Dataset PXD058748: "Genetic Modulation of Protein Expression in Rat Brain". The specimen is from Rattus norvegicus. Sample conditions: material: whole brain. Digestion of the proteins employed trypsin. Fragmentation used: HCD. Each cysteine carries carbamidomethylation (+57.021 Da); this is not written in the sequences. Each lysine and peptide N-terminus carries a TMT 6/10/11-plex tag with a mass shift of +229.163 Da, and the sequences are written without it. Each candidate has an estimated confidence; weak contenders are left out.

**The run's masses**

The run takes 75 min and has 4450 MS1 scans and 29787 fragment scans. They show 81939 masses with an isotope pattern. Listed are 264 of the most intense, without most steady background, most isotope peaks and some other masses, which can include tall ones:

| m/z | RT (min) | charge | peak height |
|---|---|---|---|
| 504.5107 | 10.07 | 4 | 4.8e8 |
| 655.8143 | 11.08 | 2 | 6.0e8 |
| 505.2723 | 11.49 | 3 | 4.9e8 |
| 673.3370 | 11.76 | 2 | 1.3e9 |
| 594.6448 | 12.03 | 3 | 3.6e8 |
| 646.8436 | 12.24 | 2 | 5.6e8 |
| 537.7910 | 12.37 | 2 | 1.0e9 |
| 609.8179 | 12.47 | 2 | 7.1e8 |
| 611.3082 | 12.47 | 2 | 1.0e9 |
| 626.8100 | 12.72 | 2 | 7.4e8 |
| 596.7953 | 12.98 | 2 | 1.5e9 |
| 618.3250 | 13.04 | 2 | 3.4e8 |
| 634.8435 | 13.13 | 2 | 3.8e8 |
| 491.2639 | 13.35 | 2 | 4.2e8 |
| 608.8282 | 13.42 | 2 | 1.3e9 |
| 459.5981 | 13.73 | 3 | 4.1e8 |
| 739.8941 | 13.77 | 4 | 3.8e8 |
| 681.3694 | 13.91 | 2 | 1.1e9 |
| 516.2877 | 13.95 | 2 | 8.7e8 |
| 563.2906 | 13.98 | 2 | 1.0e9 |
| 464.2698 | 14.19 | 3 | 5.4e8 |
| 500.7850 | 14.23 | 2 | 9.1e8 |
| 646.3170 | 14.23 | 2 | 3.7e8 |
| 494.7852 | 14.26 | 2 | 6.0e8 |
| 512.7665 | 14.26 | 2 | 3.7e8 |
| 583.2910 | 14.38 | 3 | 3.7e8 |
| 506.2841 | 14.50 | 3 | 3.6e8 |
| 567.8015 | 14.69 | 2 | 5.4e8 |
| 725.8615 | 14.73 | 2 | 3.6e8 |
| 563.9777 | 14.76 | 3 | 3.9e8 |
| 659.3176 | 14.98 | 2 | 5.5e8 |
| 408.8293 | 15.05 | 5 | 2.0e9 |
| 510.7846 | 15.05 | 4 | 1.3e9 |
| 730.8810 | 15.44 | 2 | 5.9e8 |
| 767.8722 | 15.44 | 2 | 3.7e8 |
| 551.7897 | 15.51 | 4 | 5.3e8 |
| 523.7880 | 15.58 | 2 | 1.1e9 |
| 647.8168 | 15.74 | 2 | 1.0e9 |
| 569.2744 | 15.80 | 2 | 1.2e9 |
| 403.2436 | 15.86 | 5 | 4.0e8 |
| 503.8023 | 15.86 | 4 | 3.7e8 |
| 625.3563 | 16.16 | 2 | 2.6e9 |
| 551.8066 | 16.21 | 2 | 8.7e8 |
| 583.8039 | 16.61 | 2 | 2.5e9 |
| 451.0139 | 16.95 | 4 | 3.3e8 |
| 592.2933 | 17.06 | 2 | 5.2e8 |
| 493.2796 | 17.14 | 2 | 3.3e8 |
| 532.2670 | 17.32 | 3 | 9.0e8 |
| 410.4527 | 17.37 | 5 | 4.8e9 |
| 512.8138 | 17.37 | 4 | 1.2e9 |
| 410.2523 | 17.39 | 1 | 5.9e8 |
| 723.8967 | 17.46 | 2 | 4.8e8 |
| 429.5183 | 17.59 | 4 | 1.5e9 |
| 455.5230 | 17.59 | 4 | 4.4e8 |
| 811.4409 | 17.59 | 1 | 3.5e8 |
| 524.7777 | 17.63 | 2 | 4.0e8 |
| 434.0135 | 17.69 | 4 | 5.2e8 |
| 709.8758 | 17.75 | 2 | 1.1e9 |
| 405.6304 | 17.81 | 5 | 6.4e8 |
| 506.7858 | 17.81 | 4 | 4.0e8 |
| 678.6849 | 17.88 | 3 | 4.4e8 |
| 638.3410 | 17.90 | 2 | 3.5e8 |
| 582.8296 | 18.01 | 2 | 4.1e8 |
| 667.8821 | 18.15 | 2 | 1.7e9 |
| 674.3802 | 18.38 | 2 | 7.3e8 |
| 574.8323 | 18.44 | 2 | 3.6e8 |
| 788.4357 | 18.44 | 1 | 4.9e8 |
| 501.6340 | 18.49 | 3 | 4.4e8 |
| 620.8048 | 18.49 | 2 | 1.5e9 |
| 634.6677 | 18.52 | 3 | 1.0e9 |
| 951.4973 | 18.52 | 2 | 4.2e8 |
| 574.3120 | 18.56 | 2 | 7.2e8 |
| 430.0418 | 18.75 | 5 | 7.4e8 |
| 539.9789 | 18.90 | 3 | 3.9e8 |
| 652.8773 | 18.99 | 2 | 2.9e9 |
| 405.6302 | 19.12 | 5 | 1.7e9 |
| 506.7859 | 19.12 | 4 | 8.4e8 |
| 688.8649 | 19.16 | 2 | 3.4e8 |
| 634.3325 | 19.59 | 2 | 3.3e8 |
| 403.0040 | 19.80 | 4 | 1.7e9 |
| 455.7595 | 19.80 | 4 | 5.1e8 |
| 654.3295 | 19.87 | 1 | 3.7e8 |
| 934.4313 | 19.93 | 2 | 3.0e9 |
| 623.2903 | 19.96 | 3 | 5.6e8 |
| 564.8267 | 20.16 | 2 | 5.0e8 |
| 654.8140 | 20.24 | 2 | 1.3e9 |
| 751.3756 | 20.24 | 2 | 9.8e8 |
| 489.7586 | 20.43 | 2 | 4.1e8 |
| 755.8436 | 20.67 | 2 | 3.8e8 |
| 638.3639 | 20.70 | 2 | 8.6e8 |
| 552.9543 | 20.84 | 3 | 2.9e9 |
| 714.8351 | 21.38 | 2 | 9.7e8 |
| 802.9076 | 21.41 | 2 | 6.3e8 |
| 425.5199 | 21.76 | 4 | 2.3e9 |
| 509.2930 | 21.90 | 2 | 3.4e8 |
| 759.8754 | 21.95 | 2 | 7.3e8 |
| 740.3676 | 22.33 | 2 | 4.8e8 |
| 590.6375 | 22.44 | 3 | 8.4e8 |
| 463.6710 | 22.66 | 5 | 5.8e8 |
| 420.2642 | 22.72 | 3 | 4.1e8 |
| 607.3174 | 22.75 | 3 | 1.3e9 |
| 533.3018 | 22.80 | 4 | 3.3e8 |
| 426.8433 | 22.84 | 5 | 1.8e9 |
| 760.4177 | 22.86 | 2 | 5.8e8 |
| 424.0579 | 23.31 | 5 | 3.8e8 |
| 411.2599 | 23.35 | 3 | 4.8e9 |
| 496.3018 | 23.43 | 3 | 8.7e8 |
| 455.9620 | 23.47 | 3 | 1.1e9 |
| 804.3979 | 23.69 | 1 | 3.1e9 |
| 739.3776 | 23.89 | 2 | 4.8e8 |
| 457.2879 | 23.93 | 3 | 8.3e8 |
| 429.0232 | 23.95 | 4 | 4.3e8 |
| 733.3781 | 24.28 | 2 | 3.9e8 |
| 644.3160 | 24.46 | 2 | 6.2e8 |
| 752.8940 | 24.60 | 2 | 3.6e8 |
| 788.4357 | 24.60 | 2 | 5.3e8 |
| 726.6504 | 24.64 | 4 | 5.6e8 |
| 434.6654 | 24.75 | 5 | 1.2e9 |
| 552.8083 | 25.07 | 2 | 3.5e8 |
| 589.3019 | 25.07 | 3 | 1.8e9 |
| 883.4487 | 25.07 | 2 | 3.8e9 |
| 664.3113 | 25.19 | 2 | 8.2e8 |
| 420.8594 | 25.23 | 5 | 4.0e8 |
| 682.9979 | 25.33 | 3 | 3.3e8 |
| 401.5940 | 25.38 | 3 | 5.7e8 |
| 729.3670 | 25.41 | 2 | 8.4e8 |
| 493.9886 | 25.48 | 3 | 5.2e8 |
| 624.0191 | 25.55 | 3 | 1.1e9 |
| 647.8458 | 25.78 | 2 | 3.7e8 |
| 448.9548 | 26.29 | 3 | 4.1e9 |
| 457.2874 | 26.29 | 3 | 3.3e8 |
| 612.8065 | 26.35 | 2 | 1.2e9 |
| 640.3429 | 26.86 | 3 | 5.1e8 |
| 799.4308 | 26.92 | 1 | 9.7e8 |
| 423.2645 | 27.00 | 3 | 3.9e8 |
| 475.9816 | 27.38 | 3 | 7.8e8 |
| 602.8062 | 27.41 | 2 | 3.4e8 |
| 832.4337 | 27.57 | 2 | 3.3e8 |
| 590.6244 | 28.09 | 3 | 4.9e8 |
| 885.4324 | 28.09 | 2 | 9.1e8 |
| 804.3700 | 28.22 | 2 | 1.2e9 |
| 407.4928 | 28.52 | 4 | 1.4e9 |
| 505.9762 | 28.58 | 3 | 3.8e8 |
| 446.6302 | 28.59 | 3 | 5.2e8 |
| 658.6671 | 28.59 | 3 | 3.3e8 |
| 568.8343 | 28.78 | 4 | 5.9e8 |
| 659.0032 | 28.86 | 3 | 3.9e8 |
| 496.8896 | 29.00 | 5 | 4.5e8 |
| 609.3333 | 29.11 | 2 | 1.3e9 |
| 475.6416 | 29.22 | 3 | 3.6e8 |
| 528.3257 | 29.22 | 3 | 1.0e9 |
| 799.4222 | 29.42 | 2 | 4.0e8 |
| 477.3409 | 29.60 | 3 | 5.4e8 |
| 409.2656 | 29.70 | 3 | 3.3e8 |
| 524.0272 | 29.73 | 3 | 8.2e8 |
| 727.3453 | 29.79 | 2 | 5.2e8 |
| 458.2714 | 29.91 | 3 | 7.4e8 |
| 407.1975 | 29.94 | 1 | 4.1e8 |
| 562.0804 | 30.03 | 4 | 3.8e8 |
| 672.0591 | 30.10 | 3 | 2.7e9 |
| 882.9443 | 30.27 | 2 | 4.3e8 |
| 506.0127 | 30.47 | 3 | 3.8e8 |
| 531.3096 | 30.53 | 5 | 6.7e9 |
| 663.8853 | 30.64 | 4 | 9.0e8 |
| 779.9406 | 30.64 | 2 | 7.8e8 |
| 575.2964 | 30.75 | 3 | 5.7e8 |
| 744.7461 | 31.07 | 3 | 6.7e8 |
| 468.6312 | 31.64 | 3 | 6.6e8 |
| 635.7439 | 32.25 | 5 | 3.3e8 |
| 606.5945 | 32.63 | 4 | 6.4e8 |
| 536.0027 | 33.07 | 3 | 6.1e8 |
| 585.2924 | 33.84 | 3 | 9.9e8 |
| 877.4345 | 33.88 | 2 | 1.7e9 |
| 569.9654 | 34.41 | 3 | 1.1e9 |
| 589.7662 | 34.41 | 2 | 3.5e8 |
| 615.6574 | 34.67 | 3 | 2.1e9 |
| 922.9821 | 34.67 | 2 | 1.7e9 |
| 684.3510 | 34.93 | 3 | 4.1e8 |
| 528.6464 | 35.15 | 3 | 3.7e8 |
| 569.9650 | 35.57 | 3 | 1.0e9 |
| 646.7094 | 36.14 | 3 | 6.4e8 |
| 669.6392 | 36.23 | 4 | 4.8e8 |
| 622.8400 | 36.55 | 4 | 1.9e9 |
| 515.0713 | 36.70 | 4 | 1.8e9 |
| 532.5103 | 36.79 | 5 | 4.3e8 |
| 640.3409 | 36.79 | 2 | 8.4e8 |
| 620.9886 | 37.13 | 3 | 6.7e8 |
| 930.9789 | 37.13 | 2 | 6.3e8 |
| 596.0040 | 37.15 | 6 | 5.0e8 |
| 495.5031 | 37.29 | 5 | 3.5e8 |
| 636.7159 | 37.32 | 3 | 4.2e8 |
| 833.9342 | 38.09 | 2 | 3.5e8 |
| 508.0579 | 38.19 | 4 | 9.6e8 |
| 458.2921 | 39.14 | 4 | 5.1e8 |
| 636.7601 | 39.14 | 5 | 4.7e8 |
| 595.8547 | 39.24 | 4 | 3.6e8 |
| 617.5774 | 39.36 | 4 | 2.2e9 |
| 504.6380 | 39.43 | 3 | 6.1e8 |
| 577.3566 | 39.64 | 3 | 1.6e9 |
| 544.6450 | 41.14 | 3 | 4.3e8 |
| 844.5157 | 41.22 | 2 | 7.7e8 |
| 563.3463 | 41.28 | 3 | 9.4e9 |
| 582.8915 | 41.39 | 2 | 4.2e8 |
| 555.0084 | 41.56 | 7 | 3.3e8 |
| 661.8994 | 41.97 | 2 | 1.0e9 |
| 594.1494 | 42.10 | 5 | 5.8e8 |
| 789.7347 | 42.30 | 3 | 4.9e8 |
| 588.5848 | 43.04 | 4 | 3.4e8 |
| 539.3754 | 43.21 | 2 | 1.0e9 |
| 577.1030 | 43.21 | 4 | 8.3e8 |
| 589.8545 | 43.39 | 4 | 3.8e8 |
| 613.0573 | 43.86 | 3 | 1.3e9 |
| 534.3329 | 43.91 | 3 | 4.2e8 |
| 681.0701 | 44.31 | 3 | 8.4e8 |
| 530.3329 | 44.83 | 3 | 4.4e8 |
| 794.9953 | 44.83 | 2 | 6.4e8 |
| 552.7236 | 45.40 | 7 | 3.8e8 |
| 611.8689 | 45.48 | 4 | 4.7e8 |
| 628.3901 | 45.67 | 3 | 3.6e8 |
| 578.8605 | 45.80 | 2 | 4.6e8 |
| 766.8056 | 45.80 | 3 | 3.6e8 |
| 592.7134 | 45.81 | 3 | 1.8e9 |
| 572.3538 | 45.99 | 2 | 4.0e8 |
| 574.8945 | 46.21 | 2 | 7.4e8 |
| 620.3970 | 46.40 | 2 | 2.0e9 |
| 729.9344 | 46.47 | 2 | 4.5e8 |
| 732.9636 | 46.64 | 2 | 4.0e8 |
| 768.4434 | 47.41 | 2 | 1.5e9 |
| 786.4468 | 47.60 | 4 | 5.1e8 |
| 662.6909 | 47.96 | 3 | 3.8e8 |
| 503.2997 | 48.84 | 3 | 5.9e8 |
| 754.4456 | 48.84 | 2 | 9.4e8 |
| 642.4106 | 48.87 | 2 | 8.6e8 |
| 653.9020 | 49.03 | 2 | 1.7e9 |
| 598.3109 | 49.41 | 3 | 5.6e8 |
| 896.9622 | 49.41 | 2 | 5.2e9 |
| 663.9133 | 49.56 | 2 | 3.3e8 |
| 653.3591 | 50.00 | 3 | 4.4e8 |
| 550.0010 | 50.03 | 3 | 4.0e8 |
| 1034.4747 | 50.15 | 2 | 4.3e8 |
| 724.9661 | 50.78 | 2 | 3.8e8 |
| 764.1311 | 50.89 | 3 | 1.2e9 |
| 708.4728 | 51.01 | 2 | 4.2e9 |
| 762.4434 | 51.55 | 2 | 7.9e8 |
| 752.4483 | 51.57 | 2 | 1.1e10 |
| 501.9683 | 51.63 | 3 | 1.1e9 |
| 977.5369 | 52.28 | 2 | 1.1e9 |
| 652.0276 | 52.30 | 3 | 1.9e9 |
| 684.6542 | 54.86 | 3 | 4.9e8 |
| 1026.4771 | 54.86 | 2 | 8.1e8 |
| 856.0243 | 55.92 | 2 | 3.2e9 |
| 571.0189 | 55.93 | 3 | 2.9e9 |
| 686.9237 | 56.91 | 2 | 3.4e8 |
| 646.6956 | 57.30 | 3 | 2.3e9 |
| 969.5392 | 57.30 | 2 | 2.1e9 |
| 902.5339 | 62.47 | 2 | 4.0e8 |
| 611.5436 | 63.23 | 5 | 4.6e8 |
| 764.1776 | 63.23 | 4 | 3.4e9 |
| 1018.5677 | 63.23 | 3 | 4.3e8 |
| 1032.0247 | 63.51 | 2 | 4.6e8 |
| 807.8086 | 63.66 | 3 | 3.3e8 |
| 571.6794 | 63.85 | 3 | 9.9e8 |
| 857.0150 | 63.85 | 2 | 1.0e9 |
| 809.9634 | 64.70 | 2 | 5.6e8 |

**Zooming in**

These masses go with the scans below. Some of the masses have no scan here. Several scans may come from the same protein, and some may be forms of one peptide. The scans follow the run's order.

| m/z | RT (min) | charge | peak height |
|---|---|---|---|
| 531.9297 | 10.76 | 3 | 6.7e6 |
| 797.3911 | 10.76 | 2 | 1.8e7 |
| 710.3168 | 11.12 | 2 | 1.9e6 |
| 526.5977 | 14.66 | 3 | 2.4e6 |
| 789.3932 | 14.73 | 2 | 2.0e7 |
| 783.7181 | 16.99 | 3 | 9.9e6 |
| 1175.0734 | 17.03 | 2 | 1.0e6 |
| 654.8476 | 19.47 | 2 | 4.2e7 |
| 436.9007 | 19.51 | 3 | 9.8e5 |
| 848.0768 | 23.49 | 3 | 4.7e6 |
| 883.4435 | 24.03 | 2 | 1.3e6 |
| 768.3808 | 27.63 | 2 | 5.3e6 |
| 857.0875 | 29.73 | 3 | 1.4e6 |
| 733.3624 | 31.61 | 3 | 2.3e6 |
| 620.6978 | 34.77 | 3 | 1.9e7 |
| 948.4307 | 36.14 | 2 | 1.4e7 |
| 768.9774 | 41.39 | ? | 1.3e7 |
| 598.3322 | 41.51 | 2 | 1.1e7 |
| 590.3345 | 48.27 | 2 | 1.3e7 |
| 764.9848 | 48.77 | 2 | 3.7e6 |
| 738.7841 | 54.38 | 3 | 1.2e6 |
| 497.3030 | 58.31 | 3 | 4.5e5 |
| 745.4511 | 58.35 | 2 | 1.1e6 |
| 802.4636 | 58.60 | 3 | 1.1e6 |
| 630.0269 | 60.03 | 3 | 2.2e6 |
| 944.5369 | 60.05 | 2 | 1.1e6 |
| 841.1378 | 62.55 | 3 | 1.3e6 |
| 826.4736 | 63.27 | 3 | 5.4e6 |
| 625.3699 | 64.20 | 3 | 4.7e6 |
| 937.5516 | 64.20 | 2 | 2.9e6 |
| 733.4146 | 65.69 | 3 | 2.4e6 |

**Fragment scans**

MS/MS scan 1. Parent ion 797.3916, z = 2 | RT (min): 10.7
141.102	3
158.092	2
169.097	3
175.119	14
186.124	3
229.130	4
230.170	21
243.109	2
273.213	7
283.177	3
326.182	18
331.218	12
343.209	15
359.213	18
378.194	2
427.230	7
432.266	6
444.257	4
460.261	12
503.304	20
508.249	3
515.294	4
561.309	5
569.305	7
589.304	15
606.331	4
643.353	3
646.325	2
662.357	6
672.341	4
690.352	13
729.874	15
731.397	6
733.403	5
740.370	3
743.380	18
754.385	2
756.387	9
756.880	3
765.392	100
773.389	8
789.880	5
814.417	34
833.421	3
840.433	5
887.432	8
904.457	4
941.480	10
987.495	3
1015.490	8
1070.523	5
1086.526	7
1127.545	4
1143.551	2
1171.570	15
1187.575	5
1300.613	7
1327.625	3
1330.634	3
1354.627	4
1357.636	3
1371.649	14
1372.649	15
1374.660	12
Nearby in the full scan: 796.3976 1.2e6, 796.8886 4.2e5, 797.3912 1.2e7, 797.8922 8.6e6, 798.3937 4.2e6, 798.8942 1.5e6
Assignments: y1 +R 175.119, y3 +PA 343.209, y4 +T 444.257, y5 +A 515.294, y6 +Q 643.353, b1 +E 359.213, b2 +T 460.261, b3 +E 589.304, b4 +T 690.352, y1-NH3 158.092, y2-NH3 229.130, y3-NH3 326.182, y4-NH3 427.230, y7-NH3 740.370, y8-CH4SO 840.433, y9-CH4SO 941.480, y10-CH4SO 1070.523, y11-CH4SO 1171.570, b4-H2O 672.341, b5-CH4SO 773.389, b6-CH4SO 887.432, b7-CH4SO 1015.490, b8-CH4SO 1086.526, b9-CH4SO 1187.575, a1 331.218, a2 432.266, a3 561.309, a4 662.357, parent-CH4SO++ 765.392, whole tag 230.170
Leading candidate: ETETM(+15.99)NQATPAR
Posterior probability: 0.99
Source protein: Calcium dependent secretion activator 2 (Cadps2, A0A8I6GDI0)

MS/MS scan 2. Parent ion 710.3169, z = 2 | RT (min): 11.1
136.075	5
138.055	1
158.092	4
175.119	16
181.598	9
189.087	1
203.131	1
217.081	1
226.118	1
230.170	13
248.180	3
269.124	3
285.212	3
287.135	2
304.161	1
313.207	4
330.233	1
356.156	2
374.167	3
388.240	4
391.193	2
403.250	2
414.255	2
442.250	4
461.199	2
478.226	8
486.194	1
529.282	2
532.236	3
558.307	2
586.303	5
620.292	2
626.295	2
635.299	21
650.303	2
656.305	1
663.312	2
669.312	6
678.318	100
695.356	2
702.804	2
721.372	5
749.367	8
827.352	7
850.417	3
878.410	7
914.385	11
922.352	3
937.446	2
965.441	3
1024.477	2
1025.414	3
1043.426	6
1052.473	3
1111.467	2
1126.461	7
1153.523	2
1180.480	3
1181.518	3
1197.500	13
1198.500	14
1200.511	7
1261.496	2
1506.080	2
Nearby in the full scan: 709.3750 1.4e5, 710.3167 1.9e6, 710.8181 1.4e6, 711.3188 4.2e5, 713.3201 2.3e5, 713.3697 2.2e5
Assignments: y1 +R 175.119, y2 +E 304.161, y3 +S 391.193, y4 +S 478.226, y7 +GYE 827.352, y8 +S 914.385, y9 +E 1043.426, b4 650.303, y1-NH3 158.092, y2-NH3 287.135, y3-NH3 374.167, y4-NH3 461.199, y9-H2O 1025.414, b2-CH4SO 442.250, b3-CH4SO 529.282, b4-CH4SO 586.303, b5-CH4SO 749.367, b6-CH4SO 878.410, b7-CH4SO 965.441, b8-CH4SO 1052.473, b9-CH4SO 1181.518, parent-CH4SO++ 678.318, imm Y 136.075, whole tag 230.170
Leading candidate: M(+15.99)ESGYESSER
Posterior probability: 0.99
Source protein: Ubiquitin carboxyl-terminal hydrolase 54 (Usp54, Q6IE24)

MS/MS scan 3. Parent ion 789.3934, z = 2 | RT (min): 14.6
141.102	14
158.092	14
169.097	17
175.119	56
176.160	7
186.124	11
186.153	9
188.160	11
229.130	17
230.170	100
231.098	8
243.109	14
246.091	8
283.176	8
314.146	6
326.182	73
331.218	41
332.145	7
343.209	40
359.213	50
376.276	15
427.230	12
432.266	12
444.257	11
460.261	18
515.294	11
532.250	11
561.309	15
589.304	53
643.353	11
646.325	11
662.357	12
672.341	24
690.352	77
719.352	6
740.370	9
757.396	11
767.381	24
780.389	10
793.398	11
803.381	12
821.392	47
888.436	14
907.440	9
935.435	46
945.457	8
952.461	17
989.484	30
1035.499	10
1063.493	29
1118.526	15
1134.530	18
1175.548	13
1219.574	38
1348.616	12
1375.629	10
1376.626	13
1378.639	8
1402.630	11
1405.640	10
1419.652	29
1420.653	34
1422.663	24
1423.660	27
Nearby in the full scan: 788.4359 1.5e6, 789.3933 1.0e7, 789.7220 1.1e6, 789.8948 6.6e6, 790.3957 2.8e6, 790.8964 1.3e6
Compared with scan 1, this peptide measures about 16.00 Da lighter. The peaks in common include scan 1's b2, b3, b4, y1, y3, y4, y5 and y6.
Assignments: y1 +R 175.119, y3 +PA 343.209, y4 +T 444.257, y5 +A 515.294, y6 +Q 643.353, y7 +N 757.396, y8 +M 888.436, y9 +T 989.484, y10 +E 1118.526, y11 +T 1219.574, b1 +E 359.213, b2 +T 460.261, b3 +E 589.304, b4 +T 690.352, b5 +M 821.392, b6 +N 935.435, b7 +Q 1063.493, b8 +A 1134.530, y1-NH3 158.092, y2-NH3 229.130, y3-NH3 326.182, y4-NH3 427.230, y7-NH3 740.370, b4-H2O 672.341, b5-H2O 803.381, a1 331.218, a2 432.266, a3 561.309, a4 662.357, a5 793.398, a6 907.440, a7 1035.499, parent-H2O++ 780.389, int. PA-CO 141.102, int. PA 169.097, int. TE 231.098, int. NQ 243.109, int. MN 246.091, int. NQA 314.146, int. TET 332.145, whole tag 230.170
Leading candidate: ETETMNQATPAR
Posterior probability: 0.99
Source protein: Calcium dependent secretion activator 2 (Cadps2, A0A8I6GDI0)

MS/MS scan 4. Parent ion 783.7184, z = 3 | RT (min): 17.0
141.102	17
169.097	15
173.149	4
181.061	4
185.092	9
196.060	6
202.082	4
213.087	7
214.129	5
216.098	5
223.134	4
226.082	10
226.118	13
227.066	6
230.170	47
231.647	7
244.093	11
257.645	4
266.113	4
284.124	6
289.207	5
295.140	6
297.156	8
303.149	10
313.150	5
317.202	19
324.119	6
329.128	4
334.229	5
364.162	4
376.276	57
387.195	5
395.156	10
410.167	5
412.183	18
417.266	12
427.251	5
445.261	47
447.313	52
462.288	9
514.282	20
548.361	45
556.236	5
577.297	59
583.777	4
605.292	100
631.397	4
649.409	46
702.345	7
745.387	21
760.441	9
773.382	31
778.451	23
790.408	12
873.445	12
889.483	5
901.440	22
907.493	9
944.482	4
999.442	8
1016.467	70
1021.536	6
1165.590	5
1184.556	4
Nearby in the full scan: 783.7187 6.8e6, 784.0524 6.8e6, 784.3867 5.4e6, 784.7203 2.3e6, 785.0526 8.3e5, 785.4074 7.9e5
Assignments: y1 +K 376.276, y2 +A 447.313, y3 +T 548.361, y4 +T 649.409, y5 +E 778.451, y6 +E 907.493, y7 +N 1021.536, y9 +GS 1165.590, b1 +S 317.202, b2 +Q 445.261, b3 +C 605.292, b4 +P 702.345, b5 +A 773.382, b6 +Q 901.440, b7 +D 1016.467, b9 +PA 1184.556, y4-H2O 631.397, y5-H2O 760.441, y6-H2O 889.483, b2-H2O 427.251, b7-NH3 999.442, a1 289.207, a2 417.266, a3 577.297, a5 745.387, a6 873.445, int. PA-CO 141.102, int. PA 169.097, int. DP-CO 185.092, int. SN 202.082, int. DP 213.087, int. AGS 216.098, int. PAG 226.118, int. QD 244.093, int. DPA 284.124, int. PAQ 297.156, int. PAGS 313.150, int. CPA 329.128, int. PAQD 412.183, int. PAGSNE 556.236, whole tag 230.170
Leading candidate: SQCPAQDPAGSNEETTAK
Posterior probability: 0.99
Source protein: NAC alpha domain containing (Nacad, A0ABK0L8A8)

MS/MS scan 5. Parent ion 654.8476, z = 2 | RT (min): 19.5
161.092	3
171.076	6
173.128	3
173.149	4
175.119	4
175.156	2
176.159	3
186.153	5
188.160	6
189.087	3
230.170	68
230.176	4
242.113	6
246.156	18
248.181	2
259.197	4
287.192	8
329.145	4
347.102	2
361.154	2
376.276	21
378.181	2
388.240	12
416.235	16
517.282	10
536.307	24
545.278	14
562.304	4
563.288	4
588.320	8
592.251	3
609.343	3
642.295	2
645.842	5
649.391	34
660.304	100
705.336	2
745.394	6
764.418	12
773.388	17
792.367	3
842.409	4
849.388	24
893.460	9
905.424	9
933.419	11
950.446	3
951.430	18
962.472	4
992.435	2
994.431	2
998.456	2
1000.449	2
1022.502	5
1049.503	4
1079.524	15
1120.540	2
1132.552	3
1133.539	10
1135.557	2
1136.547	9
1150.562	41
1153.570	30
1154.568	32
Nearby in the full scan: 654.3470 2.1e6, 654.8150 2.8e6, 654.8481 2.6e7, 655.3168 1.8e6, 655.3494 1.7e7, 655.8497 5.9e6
Assignments: y1 +K 376.276, y2 +C 536.307, y3 +L 649.391, y4 +D 764.418, y5 +E 893.460, y6 +E 1022.502, b1 +G 287.192, b2 +E 416.235, b3 +E 545.278, b4 +D 660.304, b5 +L 773.388, b6 +C 933.419, b4-H2O 642.295, a1 259.197, a2 388.240, a3 517.282, a5 745.394, a6 905.424, parent-H2O++ 645.842, whole tag 230.170
Leading candidate: GEEDLCK
Posterior probability: 0.99
Source protein: Calcium dependent secretion activator 2 (Cadps2, A0A8I6GDI0)

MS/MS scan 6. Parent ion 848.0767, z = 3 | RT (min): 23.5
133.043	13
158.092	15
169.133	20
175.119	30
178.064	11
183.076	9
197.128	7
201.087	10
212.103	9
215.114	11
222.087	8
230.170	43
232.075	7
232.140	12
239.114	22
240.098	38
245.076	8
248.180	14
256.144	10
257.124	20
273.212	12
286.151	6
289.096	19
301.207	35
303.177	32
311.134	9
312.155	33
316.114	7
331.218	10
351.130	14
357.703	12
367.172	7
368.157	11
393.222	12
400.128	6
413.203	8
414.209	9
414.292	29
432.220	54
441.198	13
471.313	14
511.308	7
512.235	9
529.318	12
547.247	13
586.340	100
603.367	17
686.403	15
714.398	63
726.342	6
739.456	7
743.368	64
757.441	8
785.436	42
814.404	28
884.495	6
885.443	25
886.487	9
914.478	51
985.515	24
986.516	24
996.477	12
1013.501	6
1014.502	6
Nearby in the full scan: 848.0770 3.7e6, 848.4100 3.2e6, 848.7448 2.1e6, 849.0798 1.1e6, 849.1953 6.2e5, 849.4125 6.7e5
Assignments: y1 +R 175.119, y2 +G 232.140, y3 +A 303.177, y4 +E 432.220, y5 +D 547.247, y7 +PV 743.368, y8 +A 814.404, y9 +A 885.443, y10 +Q 1013.501, b1 +A 301.207, b2 +L 414.292, b3 +G 471.313, b4 +D 586.340, b5 +Q 714.398, b6 +A 785.436, b7 +E 914.478, b8 +A 985.515, y1-NH3 158.092, y2-NH3 215.114, y3-NH3 286.151, y4-H2O 414.209, y7-NH3 726.342, y10-NH3 996.477, a1 273.212, a5 686.403, a6 757.441, a7 886.487, int. PV-CO 169.133, int. AE-H2O 183.076, int. PV 197.128, int. AE 201.087, int. AC 232.075, int. DE 245.076, int. QQ 257.124, int. CQ 289.096, int. PVD 312.155, int. DEA 316.114, int. PVDE 441.198, int. PVDEA 512.235, imm C(cam) 133.043, whole tag 230.170, b8 isotope 986.516, y10 isotope 1014.502
Leading candidate: ALGDQAEACQQQQAAPVDEAGR
Posterior probability: 0.99
Source protein: Spectrin alpha chain, erythrocytic 1 (Spta1, D4A678)

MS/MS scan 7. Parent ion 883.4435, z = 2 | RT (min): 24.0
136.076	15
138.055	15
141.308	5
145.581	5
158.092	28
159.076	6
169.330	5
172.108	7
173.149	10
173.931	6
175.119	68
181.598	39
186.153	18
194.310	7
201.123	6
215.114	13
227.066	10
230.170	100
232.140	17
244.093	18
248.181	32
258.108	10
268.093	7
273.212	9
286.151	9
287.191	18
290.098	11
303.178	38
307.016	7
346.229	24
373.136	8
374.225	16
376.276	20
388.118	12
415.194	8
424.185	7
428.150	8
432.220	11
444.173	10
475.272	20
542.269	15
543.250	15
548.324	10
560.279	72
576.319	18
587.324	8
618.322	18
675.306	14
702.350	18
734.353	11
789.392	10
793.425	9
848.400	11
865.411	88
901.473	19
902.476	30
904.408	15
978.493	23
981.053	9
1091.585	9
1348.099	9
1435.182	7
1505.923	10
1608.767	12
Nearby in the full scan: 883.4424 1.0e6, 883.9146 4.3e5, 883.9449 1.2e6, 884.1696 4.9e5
Assignments: y1 +R 175.119, y2 +G 232.140, y3 +A 303.178, y4 +E 432.220, y5 +Q 560.279, y6 +D 675.306, y8 +LI 901.473, b1 +G 287.191, b2 +S 374.225, b3 +T 475.272, b4 +T 576.319, b7 +SSD 865.411, b8 +L 978.493, b9 +I 1091.585, y1-NH3 158.092, y2-NH3 215.114, y3-NH3 286.151, y4-NH3 415.194, y5-H2O 542.269, y5-NH3 543.250, a2 346.229, a4 548.324, int. DQ 244.093, int. QE 258.108, int. SSD 290.098, int. DQE 373.136, int. DQEA 444.173, whole tag 230.170
Leading candidate: GSTTSSDLIDQEAGR
Posterior probability: 0.99
Source protein: Synaptotagmin-like 5 (Sytl5, A0A8I6AHG7)

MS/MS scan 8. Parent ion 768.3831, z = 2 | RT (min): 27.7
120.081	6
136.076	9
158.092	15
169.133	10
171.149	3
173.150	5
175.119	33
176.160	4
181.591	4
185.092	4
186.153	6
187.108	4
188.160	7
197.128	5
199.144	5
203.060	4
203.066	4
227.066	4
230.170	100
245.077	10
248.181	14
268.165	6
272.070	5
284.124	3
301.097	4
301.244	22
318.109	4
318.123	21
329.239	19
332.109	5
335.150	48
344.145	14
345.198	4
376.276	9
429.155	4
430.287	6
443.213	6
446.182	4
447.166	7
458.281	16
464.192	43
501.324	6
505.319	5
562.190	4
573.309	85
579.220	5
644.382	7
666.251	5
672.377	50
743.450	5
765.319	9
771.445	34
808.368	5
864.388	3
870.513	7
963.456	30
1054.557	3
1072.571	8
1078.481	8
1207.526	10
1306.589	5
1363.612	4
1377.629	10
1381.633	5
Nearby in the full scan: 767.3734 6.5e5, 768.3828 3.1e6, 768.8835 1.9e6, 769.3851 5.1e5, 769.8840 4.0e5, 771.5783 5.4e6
Assignments: y1 +R 175.119, y2 +C 335.150, y3 +E 464.192, y4 +D 579.220, y5 +S 666.251, y6 +V 765.319, y7 +V 864.388, y8 +V 963.456, y9 +D 1078.481, y10 +E 1207.526, b1 +V 329.239, b2 +E 458.281, b3 +D 573.309, b4 +V 672.377, b5 +V 771.445, b6 +V 870.513, b8 +SD 1072.571, y1-NH3 158.092, y2-NH3 318.123, y3-H2O 446.182, y3-NH3 447.166, y4-NH3 562.190, b8-H2O 1054.557, a1 301.244, a2 430.287, a4 644.382, a5 743.450, int. VV-CO 171.149, int. VS 187.108, int. VV 199.144, int. SD 203.066, int. ED-H2O 227.066, int. ED 245.077, int. SDE 332.109, int. EDV 344.145, int. EDVV 443.213, whole tag 230.170
Leading candidate: VEDVVVSDECR
Posterior probability: 0.99
Source protein: Glucosamine 6-phosphate N-acetyltransferase (Gnpnat1, A6KDZ8)

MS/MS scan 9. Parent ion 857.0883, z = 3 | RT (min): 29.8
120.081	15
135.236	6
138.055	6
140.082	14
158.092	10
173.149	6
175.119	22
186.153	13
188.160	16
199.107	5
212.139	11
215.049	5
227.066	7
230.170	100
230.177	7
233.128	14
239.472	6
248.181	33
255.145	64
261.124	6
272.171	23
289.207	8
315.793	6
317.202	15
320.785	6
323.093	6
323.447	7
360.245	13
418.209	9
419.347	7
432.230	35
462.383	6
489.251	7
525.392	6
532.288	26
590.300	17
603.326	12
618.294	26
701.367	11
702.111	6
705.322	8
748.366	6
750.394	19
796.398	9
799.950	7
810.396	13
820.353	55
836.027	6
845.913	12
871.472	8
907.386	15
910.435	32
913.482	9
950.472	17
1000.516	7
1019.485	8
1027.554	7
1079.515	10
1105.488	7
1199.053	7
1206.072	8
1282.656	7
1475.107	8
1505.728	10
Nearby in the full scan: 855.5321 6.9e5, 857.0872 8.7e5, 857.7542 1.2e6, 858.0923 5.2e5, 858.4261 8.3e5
Assignments: y1 +R 175.119, y2 +P 272.171, y4 +PY 532.288, y5 +A 603.326, y6 +F 750.394, y8 +AE 950.472, y9 +E 1079.515, b1 +S 317.202, b2 +D 432.230, b3 +G 489.251, b4 +E 618.294, b5 +S 705.322, b6 +D 820.353, b7 +S 907.386, b11++ 810.396, b12++ +A 845.913, b13++ +E 910.435, b15++ +FA 1019.485, y1-NH3 158.092, y2-NH3 255.145, y3-NH3 418.209, a1 289.207, a4 590.300, int. PY-CO 233.128, int. PY 261.124, int. PEKEAE 913.482, imm F 120.081, whole tag 230.170
Leading candidate: SDGESDSPEKEAEFAPYPR
Posterior probability: 0.99
Source protein: Amyloid-beta A4 precursor protein-binding family A member 1 (Apba1, O35430)

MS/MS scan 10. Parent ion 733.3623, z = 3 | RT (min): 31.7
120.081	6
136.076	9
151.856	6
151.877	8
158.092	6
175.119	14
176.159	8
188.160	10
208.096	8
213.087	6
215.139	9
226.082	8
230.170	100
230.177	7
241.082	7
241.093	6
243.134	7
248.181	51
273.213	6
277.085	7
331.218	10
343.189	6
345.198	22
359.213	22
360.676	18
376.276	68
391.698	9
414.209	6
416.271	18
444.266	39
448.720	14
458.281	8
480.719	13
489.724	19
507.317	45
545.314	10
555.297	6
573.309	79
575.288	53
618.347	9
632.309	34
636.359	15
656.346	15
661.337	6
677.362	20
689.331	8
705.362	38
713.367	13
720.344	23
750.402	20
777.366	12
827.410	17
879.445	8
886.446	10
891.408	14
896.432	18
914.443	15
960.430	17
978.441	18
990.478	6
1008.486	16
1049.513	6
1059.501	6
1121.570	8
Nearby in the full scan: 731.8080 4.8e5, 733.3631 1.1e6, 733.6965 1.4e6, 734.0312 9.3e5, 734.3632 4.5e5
Assignments: y1 +K 376.276, y2 +M 507.317, y3 +E 636.359, y4 +N 750.402, y5 +E 879.445, y6 +E 1008.486, y7 +I 1121.570, b1 +D 345.198, b2 +V 444.266, b3 +E 573.309, b4 +M(+15.99) 720.344, b5 +G 777.366, b6 +N 891.408, b7 +S 978.441, y3-H2O 618.347, y6-H2O 990.478, b3-H2O 555.297, b4-CH4SO 656.346, b5-CH4SO 713.367, b6-CH4SO 827.410, b7-CH4SO 914.443, b7-H2O 960.430, b8-H2O 1059.501, a2 416.271, a3 545.314, int. IE-CO 215.139, int. IE 243.134, int. EM(+15.99) 277.085, whole tag 230.170
Leading candidate: DVEM(+15.99)GNSVIEENEMK
Posterior probability: 0.99
Source protein: Excitatory amino acid transporter 1 (Slc1a3, P24942)

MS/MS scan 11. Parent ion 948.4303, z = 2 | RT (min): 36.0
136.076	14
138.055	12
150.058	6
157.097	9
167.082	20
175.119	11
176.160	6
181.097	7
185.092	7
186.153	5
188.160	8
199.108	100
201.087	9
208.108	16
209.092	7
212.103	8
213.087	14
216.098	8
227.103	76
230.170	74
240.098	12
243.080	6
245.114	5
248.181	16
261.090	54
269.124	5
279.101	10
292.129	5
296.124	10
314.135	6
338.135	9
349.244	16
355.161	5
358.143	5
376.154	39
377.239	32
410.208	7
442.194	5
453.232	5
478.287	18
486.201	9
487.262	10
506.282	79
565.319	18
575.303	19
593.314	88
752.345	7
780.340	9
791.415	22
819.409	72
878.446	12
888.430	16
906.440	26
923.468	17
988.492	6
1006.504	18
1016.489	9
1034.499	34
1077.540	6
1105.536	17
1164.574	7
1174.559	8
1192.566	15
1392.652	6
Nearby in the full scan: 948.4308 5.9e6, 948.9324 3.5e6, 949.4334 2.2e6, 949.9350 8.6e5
Assignments: y1 +M 150.058, y2 +E 279.101, y3 +P 376.154, b1 +F 377.239, b2 +E 506.282, b3 +S 593.314, b5 +PE 819.409, b6 +S 906.440, b7 +Q 1034.499, b8 +A 1105.536, b9 +S 1192.566, b11 +AE 1392.652, y2-H2O 261.090, y3-H2O 358.143, y4-H2O 486.201, b3-H2O 575.303, b6-H2O 888.430, b7-H2O 1016.489, b9-H2O 1174.559, a1 349.244, a2 478.287, a3 565.319, a5 791.415, a6 878.446, a7 1006.504, a8 1077.540, a9 1164.574, int. SP-CO 157.097, int. SP-H2O 167.082, int. SP 185.092, int. PE-CO 199.108, int. AE 201.087, int. PE-H2O 209.092, int. SQ 216.098, int. PE 227.103, int. ESP-H2O 296.124, int. ESP 314.135, int. EQP 355.161, int. PESQ 442.194, whole tag 230.170
Leading candidate: FESPESQASAEQPEM
Posterior probability: 0.99
Source protein: Vacuolar protein sorting-associated protein 26A (Vps26a, Q6AY86)

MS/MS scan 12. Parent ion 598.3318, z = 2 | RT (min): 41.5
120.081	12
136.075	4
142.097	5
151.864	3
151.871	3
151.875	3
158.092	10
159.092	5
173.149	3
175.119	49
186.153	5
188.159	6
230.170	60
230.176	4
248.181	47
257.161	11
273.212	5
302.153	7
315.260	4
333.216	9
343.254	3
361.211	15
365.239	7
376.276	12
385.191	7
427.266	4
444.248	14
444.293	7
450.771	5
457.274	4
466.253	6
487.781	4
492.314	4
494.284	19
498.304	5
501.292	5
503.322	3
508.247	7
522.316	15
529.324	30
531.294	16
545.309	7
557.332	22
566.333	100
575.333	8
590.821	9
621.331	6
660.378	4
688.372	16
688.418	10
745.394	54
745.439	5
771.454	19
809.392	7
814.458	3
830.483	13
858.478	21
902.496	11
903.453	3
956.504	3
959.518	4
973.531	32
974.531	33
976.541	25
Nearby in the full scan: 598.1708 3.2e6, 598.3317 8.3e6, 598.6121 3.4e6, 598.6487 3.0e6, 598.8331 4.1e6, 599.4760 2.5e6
Assignments: y1 +R 175.119, y4 +GLV 444.293, y5 +M 575.333, y6 +L 688.418, b1 +M 361.211, b2 +M(+15.99) 508.247, b3 +L 621.331, b5 +MG 809.392, y1-NH3 158.092, y2-NH3 257.161, y4-NH3 427.266, y7-CH4SO 771.454, b2-CH4SO 444.248, b3-CH4SO 557.332, b4-CH4SO 688.372, b5-CH4SO 745.394, b6-CH4SO 858.478, a1 333.216, parent-CH4SO++ 566.333, whole tag 230.170
Leading candidate: MM(+15.99)LMGLVR
Posterior probability: 0.98
Source protein: Peroxiredoxin-like 2A (Prxl2a, Q6AXX6)

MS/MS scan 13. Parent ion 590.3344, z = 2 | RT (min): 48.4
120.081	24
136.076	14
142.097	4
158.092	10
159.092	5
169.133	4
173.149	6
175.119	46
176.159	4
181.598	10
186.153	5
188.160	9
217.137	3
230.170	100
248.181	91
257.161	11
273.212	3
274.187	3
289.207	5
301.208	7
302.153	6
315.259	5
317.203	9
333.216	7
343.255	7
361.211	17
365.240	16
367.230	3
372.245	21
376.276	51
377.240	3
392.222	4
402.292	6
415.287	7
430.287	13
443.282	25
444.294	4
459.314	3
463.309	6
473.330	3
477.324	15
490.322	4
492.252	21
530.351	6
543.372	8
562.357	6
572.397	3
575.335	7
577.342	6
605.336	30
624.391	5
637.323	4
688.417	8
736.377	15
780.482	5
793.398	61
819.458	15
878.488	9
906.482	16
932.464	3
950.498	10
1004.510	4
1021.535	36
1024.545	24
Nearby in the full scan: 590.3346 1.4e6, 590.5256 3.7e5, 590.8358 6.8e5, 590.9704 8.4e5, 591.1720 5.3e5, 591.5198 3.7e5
Relative to scan 12, the neutral mass is about 15.99 Da lighter. The peaks in common include scan 12's b1, y1, y4, y5 and y6. Moved by the same mass: that scan's b2 to 492.252, b3 to 605.336, b5 to 793.398.
Assignments: y1 +R 175.119, y2 +V 274.187, y4 +GL 444.294, y5 +M 575.335, y6 +L 688.417, y7 +M 819.458, b1 +M 361.211, b2 +M 492.252, b3 +L 605.336, b4 +M 736.377, b5 +G 793.398, b6 +L 906.482, y1-NH3 158.092, y2-NH3 257.161, a1 333.216, a3 577.342, a6 878.488, int. LMG 302.153, whole tag 230.170
Leading candidate: MMLMGLVR
Posterior probability: 0.99
Source protein: Peroxiredoxin-like 2A (Prxl2a, Q6AXX6)

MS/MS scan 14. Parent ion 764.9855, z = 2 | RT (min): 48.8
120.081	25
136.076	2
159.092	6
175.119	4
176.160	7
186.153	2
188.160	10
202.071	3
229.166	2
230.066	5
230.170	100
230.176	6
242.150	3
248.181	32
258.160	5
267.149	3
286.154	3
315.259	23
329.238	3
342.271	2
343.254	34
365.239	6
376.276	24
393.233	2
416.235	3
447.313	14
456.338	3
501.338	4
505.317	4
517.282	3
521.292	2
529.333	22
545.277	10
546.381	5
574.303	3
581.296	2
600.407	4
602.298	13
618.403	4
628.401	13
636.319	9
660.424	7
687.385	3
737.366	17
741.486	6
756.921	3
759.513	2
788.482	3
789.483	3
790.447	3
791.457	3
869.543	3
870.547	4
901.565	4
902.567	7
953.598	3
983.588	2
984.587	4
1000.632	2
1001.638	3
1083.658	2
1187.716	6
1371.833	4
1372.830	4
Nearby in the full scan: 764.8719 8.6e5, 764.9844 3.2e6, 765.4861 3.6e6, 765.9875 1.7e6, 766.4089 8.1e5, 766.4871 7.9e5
Assignments: y1 +K 376.276, y2 +A 447.313, y3 +V 546.381, y4 +N 660.424, y5 +Q 788.482, y6 +L 901.565, y7 +V 1000.632, b1 +I 343.254, b2 +W 529.333, b3 +V 628.401, b4 +L 741.486, b5 +Q 869.543, b6 +N 983.588, a1 315.259, a2 501.338, a3 600.407, imm W 159.092, whole tag 230.170
Leading candidate: IWVLQNVAK
Posterior probability: 0.99
Source protein: Protein prenyltransferase alpha subunit repeat containing 1 (Ptar1, D3ZWG9)

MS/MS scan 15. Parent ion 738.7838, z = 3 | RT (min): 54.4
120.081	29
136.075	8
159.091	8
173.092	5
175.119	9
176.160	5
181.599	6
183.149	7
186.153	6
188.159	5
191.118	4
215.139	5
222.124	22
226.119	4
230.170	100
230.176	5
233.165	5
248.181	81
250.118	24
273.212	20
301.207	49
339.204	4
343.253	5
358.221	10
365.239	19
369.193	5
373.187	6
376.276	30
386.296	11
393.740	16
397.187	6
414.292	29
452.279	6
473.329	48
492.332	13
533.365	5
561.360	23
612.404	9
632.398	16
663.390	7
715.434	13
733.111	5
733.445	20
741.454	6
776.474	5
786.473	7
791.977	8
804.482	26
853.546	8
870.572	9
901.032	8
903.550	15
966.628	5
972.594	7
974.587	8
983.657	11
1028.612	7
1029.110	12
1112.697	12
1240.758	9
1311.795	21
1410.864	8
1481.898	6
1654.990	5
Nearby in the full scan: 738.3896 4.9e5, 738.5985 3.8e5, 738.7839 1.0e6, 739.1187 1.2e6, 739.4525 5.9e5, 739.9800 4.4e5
Assignments: y1 +K 376.276, y2 +P 473.329, y5 +LQR 870.572, y6 +L 983.657, y6++ 492.332, y7 +E 1112.697, y8 +Q 1240.758, y9 +A 1311.795, y10 +V 1410.864, y11 +A 1481.898, y11++ 741.454, y12++ +T 791.977, y14++ +FA 901.032, b1 +A 301.207, b2 +I 414.292, b3 +F 561.360, b4 +A 632.398, b5 +T 733.445, b6 +A 804.482, b7 +V 903.550, b8 +A 974.587, y3-NH3 612.404, y5-NH3 853.546, y6-NH3 966.628, b5-H2O 715.434, b6-H2O 786.473, a1 273.212, a2 386.296, a3 533.365, parent-NH3+++ 733.111, int. AT 173.092, imm F 120.081, whole tag 230.170
Leading candidate: AIFATAVAQELLQRPK
Posterior probability: 0.99
Source protein: Transmembrane protein 132D (Tmem132d, Q76HP2)

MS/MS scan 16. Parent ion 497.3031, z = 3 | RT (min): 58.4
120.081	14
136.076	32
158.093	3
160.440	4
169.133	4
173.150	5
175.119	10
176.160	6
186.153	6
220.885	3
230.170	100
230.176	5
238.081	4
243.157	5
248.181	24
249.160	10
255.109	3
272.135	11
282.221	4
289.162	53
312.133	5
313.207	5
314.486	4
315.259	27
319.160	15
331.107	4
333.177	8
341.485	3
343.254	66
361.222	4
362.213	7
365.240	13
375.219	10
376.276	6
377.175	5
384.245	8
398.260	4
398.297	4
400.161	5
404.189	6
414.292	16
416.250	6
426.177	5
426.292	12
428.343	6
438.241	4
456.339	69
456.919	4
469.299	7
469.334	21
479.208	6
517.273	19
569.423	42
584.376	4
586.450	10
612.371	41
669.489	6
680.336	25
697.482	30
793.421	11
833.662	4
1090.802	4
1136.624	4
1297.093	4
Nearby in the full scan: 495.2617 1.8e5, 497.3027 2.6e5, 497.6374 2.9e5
Assignments: y1 +R 175.119, y2 +N 289.162, y3 +D 404.189, y4 +L 517.273, y5 +Y 680.336, y6 +L 793.421, b1 +L 343.254, b2 +L 456.339, b3 +L 569.423, b4 +Q 697.482, y1-NH3 158.093, y2-NH3 272.135, a1 315.259, a2 428.343, a4 669.489, imm Y 136.076, whole tag 230.170
Leading candidate: LLLQLYLDNR
Posterior probability: 0.99
Source protein: COMM domain containing 2 (Predicted), isoform CRA_c (Commd2, A6JVG7)

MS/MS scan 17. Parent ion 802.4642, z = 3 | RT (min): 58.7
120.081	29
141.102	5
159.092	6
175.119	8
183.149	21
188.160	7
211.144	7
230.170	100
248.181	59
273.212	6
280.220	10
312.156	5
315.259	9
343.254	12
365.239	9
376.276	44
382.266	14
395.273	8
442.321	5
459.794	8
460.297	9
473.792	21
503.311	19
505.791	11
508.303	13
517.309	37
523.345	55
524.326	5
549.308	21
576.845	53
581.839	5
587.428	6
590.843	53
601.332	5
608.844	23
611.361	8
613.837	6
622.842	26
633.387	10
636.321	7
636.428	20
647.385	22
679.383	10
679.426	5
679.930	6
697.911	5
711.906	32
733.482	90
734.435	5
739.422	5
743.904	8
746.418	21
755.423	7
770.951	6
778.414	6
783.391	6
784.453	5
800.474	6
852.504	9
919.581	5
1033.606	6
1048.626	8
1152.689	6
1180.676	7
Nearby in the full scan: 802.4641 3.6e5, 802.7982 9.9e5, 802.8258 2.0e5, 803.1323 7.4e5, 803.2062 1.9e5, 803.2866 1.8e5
Assignments: y1 +K 376.276, y2 +F 523.345, y3 +L 636.428, y4 +P 733.482, y6 +SV 919.581, y6++ 460.297, y7 +E 1048.626, b1 +K 587.428, b4++ +M(+15.99)FE 505.791, b5++ +S 549.308, b6++ +F 622.842, b7++ +I 679.383, b8++ +E 743.904, b5-CH4SO 1033.606, b6-CH4SO 1180.676, b6-H2O++ 613.837, b9-H2O++ 778.414, imm F 120.081, whole tag 230.170
Leading candidate: KM(+15.99)FESFIESVPLFK
Posterior probability: 0.99
Source protein: cAMP-dependent protein kinase type II-alpha regulatory subunit (Prkar2a, P12368)

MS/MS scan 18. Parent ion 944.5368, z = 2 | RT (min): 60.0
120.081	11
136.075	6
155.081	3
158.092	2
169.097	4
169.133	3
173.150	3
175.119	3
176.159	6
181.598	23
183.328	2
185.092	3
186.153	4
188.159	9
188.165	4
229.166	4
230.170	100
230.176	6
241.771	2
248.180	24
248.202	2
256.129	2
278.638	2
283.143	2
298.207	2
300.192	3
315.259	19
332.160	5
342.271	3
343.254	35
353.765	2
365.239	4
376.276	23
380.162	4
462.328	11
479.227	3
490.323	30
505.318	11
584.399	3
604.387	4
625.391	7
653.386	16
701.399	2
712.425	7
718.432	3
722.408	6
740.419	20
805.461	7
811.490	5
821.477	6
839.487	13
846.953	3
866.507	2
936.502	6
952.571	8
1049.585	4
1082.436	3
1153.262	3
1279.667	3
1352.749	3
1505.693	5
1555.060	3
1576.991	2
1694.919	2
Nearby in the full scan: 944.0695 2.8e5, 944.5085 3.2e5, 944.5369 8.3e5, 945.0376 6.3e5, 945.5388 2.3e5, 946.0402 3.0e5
Assignments: y1 +K 376.276, y2 +E 505.318, y3 +V 604.387, y4 +N 718.432, y5 +S 805.461, y6 +M 936.502, y7 +L 1049.585, b1 +L 343.254, b2 +F 490.323, b3 +Y 653.386, b4 +S 740.419, b5 +V 839.487, b6 +L 952.571, y4-NH3 701.399, b4-H2O 722.408, b5-H2O 821.477, a1 315.259, a2 462.328, a3 625.391, a4 712.425, a5 811.490, int. SVL 300.192, imm F 120.081, imm Y 136.075, whole tag 230.170
Leading candidate: LFYSVLMSNVEK
Posterior probability: 0.99
Source protein: NADP-dependent malic enzyme (Me1, P13697)

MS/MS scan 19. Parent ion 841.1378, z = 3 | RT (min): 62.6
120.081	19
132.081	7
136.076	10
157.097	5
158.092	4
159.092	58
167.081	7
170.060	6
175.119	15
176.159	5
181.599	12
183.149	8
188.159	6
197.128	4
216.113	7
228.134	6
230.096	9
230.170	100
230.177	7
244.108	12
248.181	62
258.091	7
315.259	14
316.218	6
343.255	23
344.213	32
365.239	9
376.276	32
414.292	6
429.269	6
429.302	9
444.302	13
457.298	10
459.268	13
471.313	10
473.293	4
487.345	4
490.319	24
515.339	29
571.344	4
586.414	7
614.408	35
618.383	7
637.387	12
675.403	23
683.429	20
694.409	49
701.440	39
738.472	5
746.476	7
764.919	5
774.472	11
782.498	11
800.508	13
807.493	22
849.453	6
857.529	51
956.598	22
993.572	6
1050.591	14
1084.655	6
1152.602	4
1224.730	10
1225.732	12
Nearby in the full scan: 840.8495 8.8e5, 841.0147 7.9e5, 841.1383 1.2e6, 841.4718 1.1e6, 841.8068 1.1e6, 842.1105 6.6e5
Assignments: y1 +K 376.276, y2 +N 490.319, y3 +F 637.387, y4 +G 694.409, y5 +L 807.493, y6 +W 993.572, y7 +G 1050.591, b1 +L 343.255, b2 +T 444.302, b3 +A 515.339, b4 +V 614.408, b5 +S 701.440, b6 +V 800.508, b7 +G 857.529, b8 +V 956.598, b9 +Q 1084.655, y2-NH3 473.293, b5-H2O 683.429, b6-H2O 782.498, a1 315.259, a3 487.345, a4 586.414, int. VG 157.097, int. GW-CO 216.113, int. VQ 228.134, int. GW 244.108, imm F 120.081, imm W 159.092, whole tag 230.170
Leading candidate: LTAVSVGVQGSGWGWLGFNK
Posterior probability: 0.99
Source protein: Superoxide dismutase [Mn], mitochondrial (Sod2, P07895)

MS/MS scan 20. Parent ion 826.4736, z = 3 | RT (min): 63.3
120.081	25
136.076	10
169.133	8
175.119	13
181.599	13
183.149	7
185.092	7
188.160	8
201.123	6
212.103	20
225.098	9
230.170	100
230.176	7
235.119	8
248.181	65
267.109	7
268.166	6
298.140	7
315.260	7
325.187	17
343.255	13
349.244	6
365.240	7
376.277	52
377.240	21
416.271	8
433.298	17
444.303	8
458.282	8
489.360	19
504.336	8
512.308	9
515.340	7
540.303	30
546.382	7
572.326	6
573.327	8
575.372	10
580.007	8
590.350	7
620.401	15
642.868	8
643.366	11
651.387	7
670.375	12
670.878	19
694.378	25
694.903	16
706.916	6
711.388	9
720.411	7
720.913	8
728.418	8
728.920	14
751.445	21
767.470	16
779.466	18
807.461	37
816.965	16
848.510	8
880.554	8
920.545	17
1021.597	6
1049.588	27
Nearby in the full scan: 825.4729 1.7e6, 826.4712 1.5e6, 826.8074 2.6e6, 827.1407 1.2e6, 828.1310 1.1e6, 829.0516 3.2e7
Assignments: y1 +K 376.277, y2 +L 489.360, y3 +M 620.401, y4 +F 767.470, y5 +L 880.554, b1 +F 377.240, b2 +Y 540.303, b4 +PG 694.378, b5 +L 807.461, b6 +L 920.545, b7 +E 1049.588, a1 349.244, a2 512.308, a5 779.466, a7 1021.597, int. PGL 268.166, int. PNL 325.187, imm F 120.081, imm Y 136.076, whole tag 230.170
Leading candidate: FYPGLLEHSPNLLFMLK
Posterior probability: 0.99
Source protein: RAN binding protein 10 (Ranbp10, D3Z7Z5)

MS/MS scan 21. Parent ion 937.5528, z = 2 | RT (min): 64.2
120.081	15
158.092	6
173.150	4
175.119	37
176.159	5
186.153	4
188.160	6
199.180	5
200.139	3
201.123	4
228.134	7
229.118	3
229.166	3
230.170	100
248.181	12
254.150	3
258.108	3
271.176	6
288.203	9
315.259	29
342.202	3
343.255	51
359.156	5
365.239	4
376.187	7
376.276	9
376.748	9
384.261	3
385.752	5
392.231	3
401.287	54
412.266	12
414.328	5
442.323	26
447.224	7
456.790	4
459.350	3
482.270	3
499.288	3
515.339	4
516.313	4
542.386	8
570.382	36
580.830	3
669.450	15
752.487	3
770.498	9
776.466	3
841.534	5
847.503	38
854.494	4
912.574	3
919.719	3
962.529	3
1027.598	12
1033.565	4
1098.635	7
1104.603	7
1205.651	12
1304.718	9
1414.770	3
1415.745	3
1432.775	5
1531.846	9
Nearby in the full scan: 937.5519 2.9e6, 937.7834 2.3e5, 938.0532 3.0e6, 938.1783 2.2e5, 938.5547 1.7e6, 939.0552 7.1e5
Assignments: y1 +R 175.119, y2 +I 288.203, y3 +L 401.287, y4 +D 516.313, y6 +FL 776.466, y7 +A 847.503, y8 +D 962.529, y9 +A 1033.565, y10 +A 1104.603, y11 +T 1205.651, y12 +V 1304.718, y13 +Q 1432.775, y14 +V 1531.846, b1 +I 343.255, b2 +V 442.323, b3 +Q 570.382, b4 +V 669.450, b5 +T 770.498, b6 +A 841.534, b7 +A 912.574, b8 +D 1027.598, b9 +A 1098.635, y1-NH3 158.092, y2-NH3 271.176, y3-NH3 384.261, y4-NH3 499.288, y13-H2O 1414.770, y13-NH3 1415.745, b5-H2O 752.487, a1 315.259, a2 414.328, a3 542.386, int. VQ-CO 200.139, int. VT 201.123, int. VQ 228.134, int. LD 229.118, int. AAD 258.108, int. LDL 342.202, int. TAAD 359.156, int. FLD 376.187, int. DAFL 447.224, imm F 120.081, whole tag 230.170
Leading candidate: IVQVTAADAFLDLIR
Posterior probability: 0.99
Source protein: Excitatory amino acid transporter 1 (Slc1a3, P24942)

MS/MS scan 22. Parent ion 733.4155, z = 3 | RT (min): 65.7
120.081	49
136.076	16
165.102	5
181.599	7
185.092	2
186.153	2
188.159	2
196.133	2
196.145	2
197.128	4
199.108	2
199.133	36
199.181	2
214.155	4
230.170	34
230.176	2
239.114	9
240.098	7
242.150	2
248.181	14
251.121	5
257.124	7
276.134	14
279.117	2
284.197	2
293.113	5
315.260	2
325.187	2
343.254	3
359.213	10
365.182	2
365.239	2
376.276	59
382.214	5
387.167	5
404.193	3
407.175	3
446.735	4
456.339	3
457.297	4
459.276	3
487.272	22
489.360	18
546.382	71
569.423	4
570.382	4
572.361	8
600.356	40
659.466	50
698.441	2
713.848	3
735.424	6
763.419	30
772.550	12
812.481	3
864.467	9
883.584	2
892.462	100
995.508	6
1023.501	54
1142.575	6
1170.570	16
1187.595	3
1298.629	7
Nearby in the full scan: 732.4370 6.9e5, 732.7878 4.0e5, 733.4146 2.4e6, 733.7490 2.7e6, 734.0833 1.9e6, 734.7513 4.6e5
Assignments: y1 +K 376.276, y2 +I 489.360, y3 +G 546.382, y4 +L 659.466, y5 +I 772.550, b1 +E 359.213, b2 +Q 487.272, b3 +L 600.356, b4 +Y 763.419, b5 +E 892.462, b6 +M 1023.501, b7 +F 1170.570, b8 +Q 1298.629, y6-NH3 883.584, a2 459.276, a3 572.361, a4 735.424, a5 864.467, a6 995.508, a7 1142.575, int. QL-CO 214.155, int. QL 242.150, int. MF-CO 251.121, int. QQ 257.124, int. FQ 276.134, int. MF 279.117, int. ILG 284.197, int. YE 293.113, int. FQQ 404.193, int. MFQ 407.175, imm F 120.081, imm Y 136.076, whole tag 230.170
Leading candidate: EQLYEMFQQILGIK
Posterior probability: 0.99
Source protein: Calcium dependent secretion activator 2 (Cadps2, A0A8I6GDI0)

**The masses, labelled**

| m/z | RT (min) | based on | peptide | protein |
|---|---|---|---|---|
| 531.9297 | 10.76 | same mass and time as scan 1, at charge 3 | ETETM(+15.99)NQATPAR | Cadps2 |
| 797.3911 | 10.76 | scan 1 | ETETM(+15.99)NQATPAR | Cadps2 |
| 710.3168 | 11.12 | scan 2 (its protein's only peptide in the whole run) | M(+15.99)ESGYESSER | Usp54 (rests on one peptide) |
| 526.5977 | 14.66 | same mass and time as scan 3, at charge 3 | ETETMNQATPAR | Cadps2 |
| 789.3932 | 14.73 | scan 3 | ETETMNQATPAR | Cadps2 |
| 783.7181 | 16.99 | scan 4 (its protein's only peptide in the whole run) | SQCPAQDPAGSNEETTAK | Nacad (rests on one peptide) |
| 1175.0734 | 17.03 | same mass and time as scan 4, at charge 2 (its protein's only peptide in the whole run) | SQCPAQDPAGSNEETTAK | Nacad (rests on one peptide) |
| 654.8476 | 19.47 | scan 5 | GEEDLCK | Cadps2 |
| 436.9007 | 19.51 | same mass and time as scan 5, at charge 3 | GEEDLCK | Cadps2 |
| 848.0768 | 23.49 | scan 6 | ALGDQAEACQQQQAAPVDEAGR | Spta1 |
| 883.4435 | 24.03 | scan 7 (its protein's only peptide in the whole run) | GSTTSSDLIDQEAGR | Sytl5 (rests on one peptide) |
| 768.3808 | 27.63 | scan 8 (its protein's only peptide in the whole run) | VEDVVVSDECR | Gnpnat1 (rests on one peptide) |
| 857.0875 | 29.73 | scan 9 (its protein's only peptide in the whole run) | SDGESDSPEKEAEFAPYPR | Apba1 (rests on one peptide) |
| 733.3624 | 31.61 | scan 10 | DVEM(+15.99)GNSVIEENEMK | Slc1a3 |
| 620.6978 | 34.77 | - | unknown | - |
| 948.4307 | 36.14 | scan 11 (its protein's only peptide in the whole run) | FESPESQASAEQPEM | Vps26a (rests on one peptide) |
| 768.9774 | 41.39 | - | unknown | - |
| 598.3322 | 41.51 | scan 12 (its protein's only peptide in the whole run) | MM(+15.99)LMGLVR | Prxl2a (rests on one peptide) |
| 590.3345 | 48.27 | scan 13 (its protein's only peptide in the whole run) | MMLMGLVR | Prxl2a (rests on one peptide) |
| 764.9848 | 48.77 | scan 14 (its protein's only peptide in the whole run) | IWVLQNVAK | Ptar1 (rests on one peptide) |
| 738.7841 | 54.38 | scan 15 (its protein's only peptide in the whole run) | AIFATAVAQELLQRPK | Tmem132d (rests on one peptide) |
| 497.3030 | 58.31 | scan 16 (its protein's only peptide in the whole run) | LLLQLYLDNR | Commd2 (rests on one peptide) |
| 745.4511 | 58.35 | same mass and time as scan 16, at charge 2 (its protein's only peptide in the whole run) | LLLQLYLDNR | Commd2 (rests on one peptide) |
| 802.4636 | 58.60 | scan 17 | KM(+15.99)FESFIESVPLFK | Prkar2a |
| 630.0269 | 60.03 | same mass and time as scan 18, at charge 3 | LFYSVLMSNVEK | Me1 |
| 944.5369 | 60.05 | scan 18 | LFYSVLMSNVEK | Me1 |
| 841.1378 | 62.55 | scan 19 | LTAVSVGVQGSGWGWLGFNK | Sod2 |
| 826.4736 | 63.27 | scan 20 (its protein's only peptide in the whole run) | FYPGLLEHSPNLLFMLK | Ranbp10 (rests on one peptide) |
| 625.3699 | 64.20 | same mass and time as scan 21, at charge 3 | IVQVTAADAFLDLIR | Slc1a3 |
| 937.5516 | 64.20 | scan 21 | IVQVTAADAFLDLIR | Slc1a3 |
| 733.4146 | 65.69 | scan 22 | EQLYEMFQQILGIK | Cadps2 |

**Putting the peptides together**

- Scans 1, 3, 5 and 22: 3 peptides of Calcium dependent secretion activator 2 (Cadps2, A0A8I6GDI0). These scans cover residues 216-222, 240-253 and 835-846 of its 1307 residues.
- Scans 10 and 21: 2 peptides of Excitatory amino acid transporter 1 (Slc1a3, P24942). These scans cover residues 161-175 and 506-520 of its 543 residues.